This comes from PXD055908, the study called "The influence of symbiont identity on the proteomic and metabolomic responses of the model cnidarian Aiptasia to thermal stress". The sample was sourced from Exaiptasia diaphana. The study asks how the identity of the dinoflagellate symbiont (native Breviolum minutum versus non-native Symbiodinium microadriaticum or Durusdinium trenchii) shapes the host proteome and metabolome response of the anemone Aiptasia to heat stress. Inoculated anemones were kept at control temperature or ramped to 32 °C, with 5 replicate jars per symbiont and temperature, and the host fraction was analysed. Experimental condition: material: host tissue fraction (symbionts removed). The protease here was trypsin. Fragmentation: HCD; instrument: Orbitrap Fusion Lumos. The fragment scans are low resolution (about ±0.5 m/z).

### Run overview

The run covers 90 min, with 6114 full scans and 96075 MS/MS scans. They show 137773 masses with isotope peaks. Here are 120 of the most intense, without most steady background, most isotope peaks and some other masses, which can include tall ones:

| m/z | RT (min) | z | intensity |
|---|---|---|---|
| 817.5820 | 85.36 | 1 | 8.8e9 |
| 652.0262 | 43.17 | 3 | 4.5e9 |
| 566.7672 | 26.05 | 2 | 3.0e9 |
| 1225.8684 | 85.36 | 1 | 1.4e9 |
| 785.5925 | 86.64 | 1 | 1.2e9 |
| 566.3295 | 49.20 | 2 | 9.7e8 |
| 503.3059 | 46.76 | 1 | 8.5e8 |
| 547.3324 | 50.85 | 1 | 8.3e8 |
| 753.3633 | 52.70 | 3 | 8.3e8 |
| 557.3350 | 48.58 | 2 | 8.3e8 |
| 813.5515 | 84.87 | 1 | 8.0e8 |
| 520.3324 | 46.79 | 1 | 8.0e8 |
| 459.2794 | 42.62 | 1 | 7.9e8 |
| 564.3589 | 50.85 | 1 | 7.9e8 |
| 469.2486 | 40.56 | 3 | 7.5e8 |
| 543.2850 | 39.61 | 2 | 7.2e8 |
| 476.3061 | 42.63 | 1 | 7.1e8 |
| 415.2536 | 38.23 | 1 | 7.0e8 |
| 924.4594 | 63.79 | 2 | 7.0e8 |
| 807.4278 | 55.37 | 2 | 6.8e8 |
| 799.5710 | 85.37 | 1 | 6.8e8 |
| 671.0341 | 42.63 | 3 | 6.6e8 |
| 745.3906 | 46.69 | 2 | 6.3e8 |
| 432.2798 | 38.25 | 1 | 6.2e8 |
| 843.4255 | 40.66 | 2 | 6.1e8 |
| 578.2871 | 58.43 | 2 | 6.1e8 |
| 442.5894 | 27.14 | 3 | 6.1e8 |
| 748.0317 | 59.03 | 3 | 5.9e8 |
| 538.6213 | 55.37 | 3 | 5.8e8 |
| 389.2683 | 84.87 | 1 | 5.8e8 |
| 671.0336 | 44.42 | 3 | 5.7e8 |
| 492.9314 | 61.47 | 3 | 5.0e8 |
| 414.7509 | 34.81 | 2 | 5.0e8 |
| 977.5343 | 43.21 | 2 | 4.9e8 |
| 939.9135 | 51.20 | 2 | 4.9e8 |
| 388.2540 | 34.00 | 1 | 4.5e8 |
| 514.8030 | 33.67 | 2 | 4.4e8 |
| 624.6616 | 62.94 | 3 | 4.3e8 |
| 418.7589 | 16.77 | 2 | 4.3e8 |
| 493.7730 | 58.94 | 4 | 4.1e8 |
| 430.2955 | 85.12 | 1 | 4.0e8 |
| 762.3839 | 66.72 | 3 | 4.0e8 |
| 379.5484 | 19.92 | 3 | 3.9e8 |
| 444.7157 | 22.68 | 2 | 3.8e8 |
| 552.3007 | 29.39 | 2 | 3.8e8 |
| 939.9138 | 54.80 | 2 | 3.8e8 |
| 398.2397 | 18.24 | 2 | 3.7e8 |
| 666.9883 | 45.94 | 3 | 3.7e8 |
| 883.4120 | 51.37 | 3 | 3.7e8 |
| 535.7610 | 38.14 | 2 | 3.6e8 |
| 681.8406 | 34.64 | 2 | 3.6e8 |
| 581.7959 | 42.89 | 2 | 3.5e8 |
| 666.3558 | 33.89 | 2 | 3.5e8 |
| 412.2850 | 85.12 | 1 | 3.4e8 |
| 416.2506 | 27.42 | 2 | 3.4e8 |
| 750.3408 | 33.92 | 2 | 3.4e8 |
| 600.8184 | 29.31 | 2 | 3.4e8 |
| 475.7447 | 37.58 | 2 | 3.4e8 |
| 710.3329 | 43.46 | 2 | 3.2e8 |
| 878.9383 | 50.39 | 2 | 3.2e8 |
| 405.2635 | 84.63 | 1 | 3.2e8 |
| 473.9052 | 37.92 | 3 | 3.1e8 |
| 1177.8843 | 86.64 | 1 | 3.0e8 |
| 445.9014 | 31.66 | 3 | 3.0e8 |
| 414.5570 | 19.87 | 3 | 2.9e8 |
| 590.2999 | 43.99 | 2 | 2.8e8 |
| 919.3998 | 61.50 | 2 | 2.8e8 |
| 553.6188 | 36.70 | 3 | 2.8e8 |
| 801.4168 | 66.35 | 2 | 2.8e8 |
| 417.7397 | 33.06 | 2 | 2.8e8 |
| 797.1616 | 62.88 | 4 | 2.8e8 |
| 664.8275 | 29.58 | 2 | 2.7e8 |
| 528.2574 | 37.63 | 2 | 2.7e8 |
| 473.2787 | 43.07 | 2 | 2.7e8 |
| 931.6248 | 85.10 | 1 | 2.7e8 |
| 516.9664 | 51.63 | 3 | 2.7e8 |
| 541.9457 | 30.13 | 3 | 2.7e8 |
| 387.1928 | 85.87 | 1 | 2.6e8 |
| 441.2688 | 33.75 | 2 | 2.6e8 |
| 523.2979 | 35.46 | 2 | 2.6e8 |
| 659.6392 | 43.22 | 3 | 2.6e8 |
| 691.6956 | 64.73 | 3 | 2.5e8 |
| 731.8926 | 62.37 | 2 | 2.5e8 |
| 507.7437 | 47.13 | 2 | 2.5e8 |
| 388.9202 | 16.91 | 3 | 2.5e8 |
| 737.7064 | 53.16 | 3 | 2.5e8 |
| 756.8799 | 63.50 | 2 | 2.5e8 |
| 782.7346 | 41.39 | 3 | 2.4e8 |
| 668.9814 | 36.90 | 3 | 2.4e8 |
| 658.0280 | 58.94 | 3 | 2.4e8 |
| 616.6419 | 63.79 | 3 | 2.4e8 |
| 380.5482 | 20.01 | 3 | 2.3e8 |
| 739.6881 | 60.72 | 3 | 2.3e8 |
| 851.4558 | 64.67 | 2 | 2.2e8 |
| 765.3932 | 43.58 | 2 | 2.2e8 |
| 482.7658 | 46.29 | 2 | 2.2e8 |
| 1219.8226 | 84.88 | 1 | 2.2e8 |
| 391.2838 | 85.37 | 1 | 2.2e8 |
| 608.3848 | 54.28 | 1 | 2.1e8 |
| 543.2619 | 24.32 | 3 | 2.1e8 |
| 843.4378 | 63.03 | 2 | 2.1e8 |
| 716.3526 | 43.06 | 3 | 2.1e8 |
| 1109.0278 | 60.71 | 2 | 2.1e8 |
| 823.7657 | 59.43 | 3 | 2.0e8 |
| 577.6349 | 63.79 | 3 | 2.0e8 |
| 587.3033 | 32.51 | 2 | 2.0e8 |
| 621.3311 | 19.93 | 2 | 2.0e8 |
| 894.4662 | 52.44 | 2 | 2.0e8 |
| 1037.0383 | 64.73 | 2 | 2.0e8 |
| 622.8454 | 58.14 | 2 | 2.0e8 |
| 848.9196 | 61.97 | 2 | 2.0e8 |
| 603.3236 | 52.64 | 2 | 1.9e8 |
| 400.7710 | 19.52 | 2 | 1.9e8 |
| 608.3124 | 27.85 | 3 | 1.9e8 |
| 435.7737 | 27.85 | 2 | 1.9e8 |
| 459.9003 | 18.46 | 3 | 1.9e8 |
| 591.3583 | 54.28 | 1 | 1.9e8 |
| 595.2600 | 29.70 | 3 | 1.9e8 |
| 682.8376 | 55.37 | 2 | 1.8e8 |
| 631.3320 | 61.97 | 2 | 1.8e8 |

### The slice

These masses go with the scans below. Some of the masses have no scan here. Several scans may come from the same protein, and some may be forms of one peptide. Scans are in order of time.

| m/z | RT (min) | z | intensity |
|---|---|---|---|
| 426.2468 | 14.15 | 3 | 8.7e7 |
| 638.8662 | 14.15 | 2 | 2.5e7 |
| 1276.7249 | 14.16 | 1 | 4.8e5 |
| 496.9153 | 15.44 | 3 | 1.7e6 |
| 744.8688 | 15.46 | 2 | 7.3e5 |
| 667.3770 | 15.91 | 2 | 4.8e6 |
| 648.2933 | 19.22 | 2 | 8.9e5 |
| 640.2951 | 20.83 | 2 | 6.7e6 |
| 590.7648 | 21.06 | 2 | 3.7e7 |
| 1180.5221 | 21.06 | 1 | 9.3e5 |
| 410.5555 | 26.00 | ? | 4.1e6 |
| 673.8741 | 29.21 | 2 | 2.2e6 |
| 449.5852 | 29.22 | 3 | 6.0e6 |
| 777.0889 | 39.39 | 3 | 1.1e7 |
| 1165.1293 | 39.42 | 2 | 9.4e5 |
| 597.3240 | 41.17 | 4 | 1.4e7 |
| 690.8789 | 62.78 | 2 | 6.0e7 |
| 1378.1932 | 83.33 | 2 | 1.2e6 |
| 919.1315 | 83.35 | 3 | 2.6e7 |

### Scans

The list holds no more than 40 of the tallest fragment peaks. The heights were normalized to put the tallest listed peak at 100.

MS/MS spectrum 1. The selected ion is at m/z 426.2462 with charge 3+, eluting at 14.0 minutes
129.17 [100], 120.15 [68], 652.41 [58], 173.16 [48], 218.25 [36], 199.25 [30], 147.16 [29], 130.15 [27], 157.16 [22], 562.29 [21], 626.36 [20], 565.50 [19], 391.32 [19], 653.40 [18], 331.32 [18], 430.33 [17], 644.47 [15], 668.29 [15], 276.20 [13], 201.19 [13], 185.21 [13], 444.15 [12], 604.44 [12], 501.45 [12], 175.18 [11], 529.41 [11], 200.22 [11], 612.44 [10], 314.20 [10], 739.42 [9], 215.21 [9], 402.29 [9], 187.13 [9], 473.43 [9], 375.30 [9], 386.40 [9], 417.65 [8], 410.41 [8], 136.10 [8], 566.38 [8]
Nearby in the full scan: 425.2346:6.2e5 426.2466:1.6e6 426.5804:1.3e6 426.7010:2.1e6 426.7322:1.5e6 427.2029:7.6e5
Best hit: FKDNKDVVIAK (confidence 99%)
Fragment ions: [(120.15, "F immonium"), (129.17, "y1-H2O"), (147.16, "y1"), (201.19, "y2-NH3"), (218.25, "y2"), (276.20, "b2"), (331.32, "y3"), (391.32, "b3"), (430.33, "y4"), (444.15, "y8++"), (501.45, "y9++"), (529.41, "y5"), (565.50, "y10++"), (644.47, "y6")]

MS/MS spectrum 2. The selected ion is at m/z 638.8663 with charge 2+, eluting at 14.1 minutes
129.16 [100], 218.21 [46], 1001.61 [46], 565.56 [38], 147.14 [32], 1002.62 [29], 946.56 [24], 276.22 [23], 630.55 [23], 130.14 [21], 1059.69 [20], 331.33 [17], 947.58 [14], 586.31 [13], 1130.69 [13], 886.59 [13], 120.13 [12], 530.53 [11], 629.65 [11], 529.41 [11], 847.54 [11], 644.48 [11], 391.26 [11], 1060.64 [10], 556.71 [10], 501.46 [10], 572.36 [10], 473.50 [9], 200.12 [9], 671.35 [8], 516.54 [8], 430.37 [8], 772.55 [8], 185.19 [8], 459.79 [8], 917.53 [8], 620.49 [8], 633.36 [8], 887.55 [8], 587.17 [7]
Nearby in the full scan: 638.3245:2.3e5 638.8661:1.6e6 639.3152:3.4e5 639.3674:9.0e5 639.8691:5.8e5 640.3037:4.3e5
Same neutral mass as scan 1, at another charge and at about the same time. Recurring here: scan 1's y1, y2, y3, y4, y5, y6, y9++ and y10++.
Best hit: FKDNKDVVIAK (confidence 99%)
Fragment ions: [(129.16, "y1-H2O"), (147.14, "y1"), (200.12, "y2-H2O"), (218.21, "y2"), (276.22, "b2"), (331.33, "y3"), (391.26, "b3"), (430.37, "y4"), (501.46, "y9++"), (529.41, "y5"), (530.53, "b9++"), (565.56, "y10++"), (633.36, "b5"), (644.48, "y6"), (772.55, "y7"), (847.54, "b7"), (886.59, "y8"), (887.55, "y8 M+1"), (946.56, "b8"), (947.58, "b8 M+1"), (1001.61, "y9"), (1002.62, "y9 M+1"), (1059.69, "b9"), (1060.64, "b9 M+1"), (1130.69, "b10")]

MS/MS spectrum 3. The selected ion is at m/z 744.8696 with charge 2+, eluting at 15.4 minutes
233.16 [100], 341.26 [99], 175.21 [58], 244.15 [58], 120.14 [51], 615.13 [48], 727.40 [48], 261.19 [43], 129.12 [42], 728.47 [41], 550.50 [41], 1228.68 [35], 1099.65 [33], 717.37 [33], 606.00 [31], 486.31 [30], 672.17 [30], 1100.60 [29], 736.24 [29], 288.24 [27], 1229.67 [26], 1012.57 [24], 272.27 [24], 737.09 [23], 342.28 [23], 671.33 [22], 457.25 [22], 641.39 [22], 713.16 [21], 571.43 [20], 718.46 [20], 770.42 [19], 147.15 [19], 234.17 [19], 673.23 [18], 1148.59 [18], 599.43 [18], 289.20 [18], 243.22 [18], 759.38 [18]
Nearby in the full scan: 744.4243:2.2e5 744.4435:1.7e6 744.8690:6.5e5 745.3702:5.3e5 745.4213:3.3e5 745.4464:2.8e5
Best hit: FLESGGKEGNEPPK (confidence 99%)
Fragment ions: [(129.12, "y1-H2O"), (147.15, "y1"), (233.16, "a2"), (243.22, "b2-H2O"), (244.15, "y2"), (261.19, "b2"), (341.26, "y3"), (550.50, "y11++"), (615.13, "y12++"), (641.39, "y6"), (671.33, "y13++"), (736.24, "prec-H2O++"), (770.42, "y7"), (1012.57, "y10"), (1099.65, "y11"), (1148.59, "b11"), (1228.68, "y12"), (1229.67, "y12 M+1")]

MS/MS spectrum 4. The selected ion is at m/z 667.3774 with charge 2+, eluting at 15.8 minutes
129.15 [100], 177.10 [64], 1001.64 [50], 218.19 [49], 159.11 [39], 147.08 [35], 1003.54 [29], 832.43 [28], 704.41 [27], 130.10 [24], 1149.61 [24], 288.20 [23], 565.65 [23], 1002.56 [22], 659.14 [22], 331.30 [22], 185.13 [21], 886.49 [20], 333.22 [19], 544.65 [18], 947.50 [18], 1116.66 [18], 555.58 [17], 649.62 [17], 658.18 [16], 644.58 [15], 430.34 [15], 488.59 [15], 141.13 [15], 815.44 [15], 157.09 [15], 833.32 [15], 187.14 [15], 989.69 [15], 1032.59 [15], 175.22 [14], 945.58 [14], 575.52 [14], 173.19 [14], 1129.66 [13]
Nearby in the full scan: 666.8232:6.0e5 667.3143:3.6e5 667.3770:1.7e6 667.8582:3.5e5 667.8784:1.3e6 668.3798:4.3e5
Relative to scan 2, this peptide measures about 57.02 Da heavier. Shared peaks include that scan's y1, y2, y3, y4, y9 and y10++. Moved by the same mass: scan 2's b2 to 333.22, b8 to 1003.54, b9 to 1116.66.
Best hit: (+57.02)-FKDNKDVVIAK (confidence 75%)
Fragment ions: [(129.15, "y1-H2O"), (147.08, "y1"), (177.10, "a1"), (218.19, "y2"), (331.30, "y3"), (333.22, "b2"), (430.34, "y4"), (565.65, "y10++"), (886.49, "y8 or b7-H2O"), (1001.64, "y9"), (1002.56, "y9 M+1"), (1003.54, "b8"), (1116.66, "b9"), (1129.66, "y10")]

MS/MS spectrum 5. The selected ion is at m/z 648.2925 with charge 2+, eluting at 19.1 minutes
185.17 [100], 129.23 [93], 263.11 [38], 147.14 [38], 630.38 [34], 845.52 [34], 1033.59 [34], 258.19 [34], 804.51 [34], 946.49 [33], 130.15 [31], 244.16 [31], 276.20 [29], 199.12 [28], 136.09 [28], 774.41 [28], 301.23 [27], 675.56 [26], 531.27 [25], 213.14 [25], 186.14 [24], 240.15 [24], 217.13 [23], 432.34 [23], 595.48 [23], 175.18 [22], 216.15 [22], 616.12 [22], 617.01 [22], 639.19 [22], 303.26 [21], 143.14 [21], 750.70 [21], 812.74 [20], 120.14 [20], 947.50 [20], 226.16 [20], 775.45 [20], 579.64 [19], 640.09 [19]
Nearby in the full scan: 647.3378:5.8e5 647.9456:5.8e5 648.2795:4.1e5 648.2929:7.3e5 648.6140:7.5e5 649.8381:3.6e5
Best hit: M(+15.99)DSTANEVEGVK (confidence 99%)
Fragment ions: [(120.14, "a1"), (129.23, "y1-H2O"), (147.14, "y1"), (263.11, "b2"), (303.26, "y3"), (432.34, "y4"), (531.27, "y5"), (639.19, "prec-H2O++"), (774.41, "y7"), (845.52, "y8"), (946.49, "y9"), (947.50, "y9 M+1"), (1033.59, "y10")]

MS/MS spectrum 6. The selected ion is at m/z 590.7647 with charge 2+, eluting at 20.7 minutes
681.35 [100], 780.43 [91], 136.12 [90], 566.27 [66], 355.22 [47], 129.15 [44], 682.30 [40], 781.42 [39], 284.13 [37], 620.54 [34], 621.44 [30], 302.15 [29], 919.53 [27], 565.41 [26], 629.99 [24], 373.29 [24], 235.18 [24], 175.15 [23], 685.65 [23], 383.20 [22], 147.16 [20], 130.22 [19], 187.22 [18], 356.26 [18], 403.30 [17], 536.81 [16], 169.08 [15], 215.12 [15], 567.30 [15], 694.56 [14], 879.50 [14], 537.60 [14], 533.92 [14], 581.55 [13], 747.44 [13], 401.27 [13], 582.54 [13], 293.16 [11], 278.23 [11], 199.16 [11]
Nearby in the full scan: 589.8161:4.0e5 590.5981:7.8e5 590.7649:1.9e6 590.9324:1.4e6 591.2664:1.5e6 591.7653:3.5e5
Best hit: EGDVVDYNGGR (confidence 99%)
Fragment ions: [(136.12, "Y immonium"), (169.08, "b2-H2O"), (175.15, "y1"), (187.22, "b2"), (215.12, "y2-NH3"), (284.13, "b3-H2O"), (302.15, "b3"), (373.29, "a4"), (383.20, "b4-H2O"), (401.27, "b4"), (403.30, "y4"), (566.27, "y5"), (567.30, "y5 M+1"), (681.35, "y6"), (682.30, "y6 M+1"), (780.43, "y7"), (781.42, "y7 M+1"), (879.50, "y8")]

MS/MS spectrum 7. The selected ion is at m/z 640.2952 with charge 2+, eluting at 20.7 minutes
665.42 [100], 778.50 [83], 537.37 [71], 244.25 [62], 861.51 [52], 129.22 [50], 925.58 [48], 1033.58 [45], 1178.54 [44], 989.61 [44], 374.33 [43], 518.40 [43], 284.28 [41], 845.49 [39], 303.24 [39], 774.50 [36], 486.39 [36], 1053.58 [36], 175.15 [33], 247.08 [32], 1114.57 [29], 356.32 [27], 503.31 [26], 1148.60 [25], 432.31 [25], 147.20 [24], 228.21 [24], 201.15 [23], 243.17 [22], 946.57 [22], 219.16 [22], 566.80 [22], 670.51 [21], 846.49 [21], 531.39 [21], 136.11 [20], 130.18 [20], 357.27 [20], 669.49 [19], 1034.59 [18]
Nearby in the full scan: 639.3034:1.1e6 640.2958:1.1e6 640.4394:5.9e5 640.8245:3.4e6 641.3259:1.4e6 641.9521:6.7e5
Compared with scan 5, this peptide measures about 15.99 Da lighter. Shared peaks include that scan's y1, y3, y4, y5, y7, y8, y9 and y10. Shifted by that mass: that scan's b2 to 247.08.
Best hit: MDSTANEVEGVK (confidence 99%)
Fragment ions: [(129.22, "y1-H2O"), (147.20, "y1"), (219.16, "a2"), (228.21, "y2-H2O"), (247.08, "b2"), (303.24, "y3"), (432.31, "y4"), (531.39, "y5"), (774.50, "y7"), (845.49, "y8"), (846.49, "y8 M+1"), (946.57, "y9"), (1033.58, "y10"), (1034.59, "y10 M+1"), (1148.60, "y11")]

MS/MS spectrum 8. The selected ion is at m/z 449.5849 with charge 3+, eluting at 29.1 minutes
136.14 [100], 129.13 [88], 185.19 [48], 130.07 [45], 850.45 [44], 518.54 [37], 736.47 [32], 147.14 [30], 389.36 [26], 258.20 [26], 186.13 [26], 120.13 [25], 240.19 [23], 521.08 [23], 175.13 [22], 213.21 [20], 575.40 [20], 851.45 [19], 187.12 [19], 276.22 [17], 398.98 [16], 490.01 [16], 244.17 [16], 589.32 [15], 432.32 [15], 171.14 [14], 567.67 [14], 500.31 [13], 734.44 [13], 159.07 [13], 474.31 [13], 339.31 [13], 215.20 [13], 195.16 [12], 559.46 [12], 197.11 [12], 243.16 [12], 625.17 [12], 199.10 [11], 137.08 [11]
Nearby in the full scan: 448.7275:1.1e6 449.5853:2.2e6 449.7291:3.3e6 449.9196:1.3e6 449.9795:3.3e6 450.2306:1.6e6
Best hit: VLVGKNFDEVAR (confidence 99%)
Fragment ions: [(120.13, "F immonium"), (175.13, "y1"), (185.19, "a2"), (195.16, "b2-H2O"), (213.21, "b2"), (474.31, "y4"), (490.01, "y8++"), (518.54, "y9++"), (589.32, "y5"), (736.47, "y6"), (850.45, "y7"), (851.45, "y7 M+1")]

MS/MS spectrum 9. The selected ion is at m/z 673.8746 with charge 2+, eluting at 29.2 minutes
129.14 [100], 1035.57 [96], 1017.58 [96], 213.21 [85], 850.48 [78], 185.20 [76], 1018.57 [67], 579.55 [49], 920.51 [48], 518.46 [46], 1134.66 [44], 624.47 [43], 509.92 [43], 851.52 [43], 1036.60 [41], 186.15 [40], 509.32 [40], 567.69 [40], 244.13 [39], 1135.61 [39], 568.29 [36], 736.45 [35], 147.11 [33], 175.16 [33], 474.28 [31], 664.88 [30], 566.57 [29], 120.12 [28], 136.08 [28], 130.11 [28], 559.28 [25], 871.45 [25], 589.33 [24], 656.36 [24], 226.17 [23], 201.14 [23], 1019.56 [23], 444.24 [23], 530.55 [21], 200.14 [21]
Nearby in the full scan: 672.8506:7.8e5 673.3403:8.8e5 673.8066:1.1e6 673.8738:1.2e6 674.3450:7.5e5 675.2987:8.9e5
The same neutral mass as scan 8, in a different charge state and at about the same time. Shared peaks include that scan's b2, y1, y4, y5, y6, y7 and y9++.
Best hit: VLVGKNFDEVAR (confidence 99%)
Fragment ions: [(120.12, "F immonium"), (175.16, "y1"), (185.20, "a2"), (213.21, "b2"), (474.28, "y4"), (518.46, "y9++"), (589.33, "y5"), (624.47, "y11++"), (664.88, "prec-H2O++"), (736.45, "y6"), (850.48, "y7"), (851.52, "y7 M+1"), (1035.57, "y9"), (1036.60, "y9 M+1"), (1134.66, "y10"), (1135.61, "y10 M+1")]

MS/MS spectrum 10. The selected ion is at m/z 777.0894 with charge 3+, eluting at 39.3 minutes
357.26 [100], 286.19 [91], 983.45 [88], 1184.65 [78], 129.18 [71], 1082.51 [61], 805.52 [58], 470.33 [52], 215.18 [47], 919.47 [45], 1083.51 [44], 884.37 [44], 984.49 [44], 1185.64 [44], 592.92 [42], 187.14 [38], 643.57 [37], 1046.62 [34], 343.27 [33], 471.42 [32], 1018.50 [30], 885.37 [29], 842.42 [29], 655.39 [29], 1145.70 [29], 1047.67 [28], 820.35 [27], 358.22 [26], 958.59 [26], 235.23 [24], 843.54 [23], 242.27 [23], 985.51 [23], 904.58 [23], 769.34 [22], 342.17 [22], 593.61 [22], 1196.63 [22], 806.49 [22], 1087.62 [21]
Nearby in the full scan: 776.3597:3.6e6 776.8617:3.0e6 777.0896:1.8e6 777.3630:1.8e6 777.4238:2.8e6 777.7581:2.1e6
Best hit: LKPHLLTQDVPEDWDAKPVK (confidence 90%)
Fragment ions: [(129.18, "y1-H2O"), (242.27, "b2"), (343.27, "y3"), (592.92, "y10++"), (843.54, "y7"), (958.59, "y8"), (1046.62, "b9"), (1047.67, "b9 M+1"), (1087.62, "y9"), (1145.70, "b10"), (1184.65, "y10"), (1185.64, "y10 M+1")]

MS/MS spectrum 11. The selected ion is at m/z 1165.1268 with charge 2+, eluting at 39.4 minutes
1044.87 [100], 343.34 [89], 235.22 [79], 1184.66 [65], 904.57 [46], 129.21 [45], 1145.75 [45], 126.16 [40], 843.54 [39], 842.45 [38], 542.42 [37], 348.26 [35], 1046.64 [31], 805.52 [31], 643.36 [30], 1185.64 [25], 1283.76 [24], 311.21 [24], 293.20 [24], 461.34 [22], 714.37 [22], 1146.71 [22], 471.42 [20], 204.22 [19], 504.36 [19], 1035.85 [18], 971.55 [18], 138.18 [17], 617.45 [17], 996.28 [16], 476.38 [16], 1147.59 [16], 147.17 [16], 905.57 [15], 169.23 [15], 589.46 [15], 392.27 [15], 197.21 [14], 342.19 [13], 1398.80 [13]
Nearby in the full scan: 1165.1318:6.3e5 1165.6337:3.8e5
Same neutral mass as scan 10, in a different charge state and at about the same time. The peaks in common include that scan's b9, b10, y3, y7 and y10.
Best hit: LKPHLLTQDVPEDWDAKPVK (confidence 99%)
Fragment ions: [(129.21, "y1-H2O"), (147.17, "y1"), (311.21, "a3"), (343.34, "y3"), (471.42, "y4"), (476.38, "b4"), (542.42, "y5"), (589.46, "b5"), (843.54, "y7"), (996.28, "y17++"), (1035.85, "y18-H2O++"), (1044.87, "y18++"), (1046.64, "b9"), (1145.75, "b10"), (1146.71, "b10 M+1"), (1184.66, "y10"), (1185.64, "y10 M+1"), (1283.76, "y11"), (1398.80, "y12")]

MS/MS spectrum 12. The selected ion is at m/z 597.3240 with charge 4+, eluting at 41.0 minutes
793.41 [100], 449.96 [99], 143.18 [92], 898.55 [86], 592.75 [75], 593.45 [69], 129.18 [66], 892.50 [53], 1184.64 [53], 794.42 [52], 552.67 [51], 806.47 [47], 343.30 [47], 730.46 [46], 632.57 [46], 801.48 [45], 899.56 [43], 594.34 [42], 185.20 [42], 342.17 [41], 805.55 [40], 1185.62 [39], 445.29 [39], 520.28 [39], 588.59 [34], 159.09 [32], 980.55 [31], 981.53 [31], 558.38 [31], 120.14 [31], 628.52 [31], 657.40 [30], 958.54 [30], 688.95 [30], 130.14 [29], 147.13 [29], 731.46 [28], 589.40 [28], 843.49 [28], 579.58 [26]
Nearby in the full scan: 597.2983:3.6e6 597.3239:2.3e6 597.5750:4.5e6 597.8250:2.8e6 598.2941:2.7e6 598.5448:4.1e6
Best hit: unidentified

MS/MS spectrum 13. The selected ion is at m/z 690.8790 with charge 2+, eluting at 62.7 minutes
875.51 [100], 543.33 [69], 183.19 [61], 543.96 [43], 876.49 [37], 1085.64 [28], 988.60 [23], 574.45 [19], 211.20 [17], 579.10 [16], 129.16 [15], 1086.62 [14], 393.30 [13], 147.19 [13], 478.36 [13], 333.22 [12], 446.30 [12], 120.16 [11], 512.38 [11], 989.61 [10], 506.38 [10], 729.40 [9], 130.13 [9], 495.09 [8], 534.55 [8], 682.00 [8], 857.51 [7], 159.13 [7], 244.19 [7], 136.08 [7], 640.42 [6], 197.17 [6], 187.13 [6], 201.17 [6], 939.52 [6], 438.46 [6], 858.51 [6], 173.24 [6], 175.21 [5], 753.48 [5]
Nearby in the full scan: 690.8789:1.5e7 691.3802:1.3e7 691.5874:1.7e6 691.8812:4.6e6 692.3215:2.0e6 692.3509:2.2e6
Best hit: (-17.03)-QLAPIWDKLGEK (confidence 99%)
Fragment ions: [(129.16, "y1-H2O"), (147.19, "y1"), (159.13, "W immonium"), (197.17, "a2"), (333.22, "y3"), (393.30, "b4"), (438.46, "y7++"), (446.30, "y4"), (478.36, "a5"), (495.09, "y8++"), (506.38, "b5"), (534.55, "y9-H2O++"), (543.33, "y9++"), (574.45, "y5"), (579.10, "y10++"), (682.00, "prec-H2O++"), (857.51, "y7-H2O"), (875.51, "y7"), (876.49, "y7 M+1"), (988.60, "y8"), (989.61, "y8 M+1"), (1085.64, "y9"), (1086.62, "y9 M+1")]

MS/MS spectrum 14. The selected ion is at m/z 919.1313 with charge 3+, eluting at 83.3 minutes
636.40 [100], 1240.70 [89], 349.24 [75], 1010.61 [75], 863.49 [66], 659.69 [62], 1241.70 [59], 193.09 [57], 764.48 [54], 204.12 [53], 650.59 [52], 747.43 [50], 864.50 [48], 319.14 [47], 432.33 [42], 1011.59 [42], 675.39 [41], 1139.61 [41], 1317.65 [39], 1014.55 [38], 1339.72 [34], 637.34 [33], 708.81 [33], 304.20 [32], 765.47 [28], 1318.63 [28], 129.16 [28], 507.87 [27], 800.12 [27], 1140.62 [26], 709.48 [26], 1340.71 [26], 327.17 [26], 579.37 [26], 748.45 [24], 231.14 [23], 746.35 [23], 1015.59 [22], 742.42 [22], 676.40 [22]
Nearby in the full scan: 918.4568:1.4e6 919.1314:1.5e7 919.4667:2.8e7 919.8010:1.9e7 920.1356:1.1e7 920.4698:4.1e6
Best hit: (+57.02)-YKPTQPEISSEVVTEFVQGFLDGK (confidence 55%); else YK(+57.02)PTQPEISSEVVTEFVQGFLDGK (confidence 15%)
Fragment ions under the best match: [(129.16, "y1-H2O"), (193.09, "a1"), (204.12, "y2"), (319.14, "y3"), (349.24, "b2"), (432.33, "y4"), (507.87, "b8++"), (579.37, "y5"), (636.40, "y6"), (637.34, "y6 M+1"), (659.69, "b11++"), (675.39, "b5"), (676.40, "b5 M+1"), (708.81, "b12++"), (746.35, "y7-H2O"), (747.43, "y7-NH3"), (748.45, "y7-NH3 M+1"), (764.48, "y7"), (765.47, "y7 M+1"), (800.12, "b14-H2O++"), (863.49, "y8"), (1010.61, "y9"), (1011.59, "y9 M+1"), (1014.55, "b8"), (1015.59, "b8 M+1"), (1139.61, "y10"), (1140.62, "y10 M+1"), (1240.70, "y11"), (1241.70, "y11 M+1"), (1317.65, "b11"), (1318.63, "b11 M+1"), (1339.72, "y12"), (1340.71, "y12 M+1")]

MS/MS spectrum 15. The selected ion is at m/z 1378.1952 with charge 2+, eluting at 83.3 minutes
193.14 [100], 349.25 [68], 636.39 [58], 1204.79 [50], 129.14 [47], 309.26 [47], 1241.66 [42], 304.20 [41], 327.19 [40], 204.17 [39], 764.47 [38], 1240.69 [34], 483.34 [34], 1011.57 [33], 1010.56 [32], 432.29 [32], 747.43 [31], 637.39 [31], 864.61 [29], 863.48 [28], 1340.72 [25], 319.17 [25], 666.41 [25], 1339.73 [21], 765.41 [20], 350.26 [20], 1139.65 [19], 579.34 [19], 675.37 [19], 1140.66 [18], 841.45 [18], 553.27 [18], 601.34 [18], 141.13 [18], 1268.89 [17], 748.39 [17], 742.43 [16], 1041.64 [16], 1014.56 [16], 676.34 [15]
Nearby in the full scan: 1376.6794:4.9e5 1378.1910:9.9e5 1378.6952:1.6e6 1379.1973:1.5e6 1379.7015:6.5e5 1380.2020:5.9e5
Best hit: (+57.02)-YKPTQPEISSEVVTEFVQGFLDGK (confidence 60%); else YK(+57.02)PTQPEISSEVVTEFVQGFLDGK (confidence 5%)
Fragment ions under the best match: [(129.14, "y1-H2O"), (193.14, "a1"), (204.17, "y2"), (319.17, "y3"), (349.25, "b2"), (350.26, "b2 M+1"), (432.29, "y4"), (579.34, "y5"), (636.39, "y6"), (637.39, "y6 M+1"), (675.37, "b5"), (747.43, "y7-NH3"), (748.39, "y7-NH3 M+1"), (764.47, "y7"), (765.41, "y7 M+1"), (863.48, "y8"), (864.61, "b15-H2O++"), (1010.56, "y9"), (1014.56, "b8"), (1139.65, "y10"), (1240.69, "y11"), (1339.73, "y12")]

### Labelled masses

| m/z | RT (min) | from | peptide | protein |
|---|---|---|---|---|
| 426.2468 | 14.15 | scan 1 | FKDNKDVVIAK | Protein disulfide-isomerase (A0A913X8F3) |
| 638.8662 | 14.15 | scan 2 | FKDNKDVVIAK | Protein disulfide-isomerase (A0A913X8F3) |
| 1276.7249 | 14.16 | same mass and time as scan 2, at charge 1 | FKDNKDVVIAK | Protein disulfide-isomerase (A0A913X8F3) |
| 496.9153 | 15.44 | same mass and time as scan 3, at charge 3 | FLESGGKEGNEPPK | Protein disulfide-isomerase (A0A913X8F3) |
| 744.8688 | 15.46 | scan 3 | FLESGGKEGNEPPK | Protein disulfide-isomerase (A0A913X8F3) |
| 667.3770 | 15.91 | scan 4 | (+57.02)-FKDNKDVVIAK (uncertain) | Protein disulfide-isomerase (A0A913X8F3), if the peptide is right |
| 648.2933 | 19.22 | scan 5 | M(+15.99)DSTANEVEGVK | Protein disulfide-isomerase (A0A913X8F3) |
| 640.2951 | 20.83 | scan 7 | MDSTANEVEGVK | Protein disulfide-isomerase (A0A913X8F3) |
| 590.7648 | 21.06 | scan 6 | EGDVVDYNGGR | Protein disulfide-isomerase (A0A913X8F3) |
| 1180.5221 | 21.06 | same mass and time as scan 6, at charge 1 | EGDVVDYNGGR | Protein disulfide-isomerase (A0A913X8F3) |
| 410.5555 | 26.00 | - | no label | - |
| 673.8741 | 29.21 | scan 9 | VLVGKNFDEVAR | Protein disulfide-isomerase (A0A913X8F3) |
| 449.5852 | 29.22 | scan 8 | VLVGKNFDEVAR | Protein disulfide-isomerase (A0A913X8F3) |
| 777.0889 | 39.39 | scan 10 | LKPHLLTQDVPEDWDAKPVK | Protein disulfide-isomerase (A0A913X8F3) |
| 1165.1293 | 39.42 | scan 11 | LKPHLLTQDVPEDWDAKPVK | Protein disulfide-isomerase (A0A913X8F3) |
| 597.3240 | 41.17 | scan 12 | no label | - |
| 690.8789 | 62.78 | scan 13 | (-17.03)-QLAPIWDKLGEK | Protein disulfide-isomerase (A0A913X8F3) |
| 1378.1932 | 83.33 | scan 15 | (+57.02)-YKPTQPEISSEVVTEFVQGFLDGK (uncertain) | Protein disulfide-isomerase (A0A913X8F3), if the peptide is right |
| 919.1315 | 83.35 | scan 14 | (+57.02)-YKPTQPEISSEVVTEFVQGFLDGK (uncertain) | Protein disulfide-isomerase (A0A913X8F3), if the peptide is right |

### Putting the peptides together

- Scans 1, 2, 3, 5, 6, 7, 8, 9, 10, 11 and 13: 7 peptides of Protein disulfide-isomerase (A0A913X8F3). These scans cover residues 348-379, 399-433, 446-456 and 464-477 of its 520 residues. Scans 4, 14 and 15 may belong here too.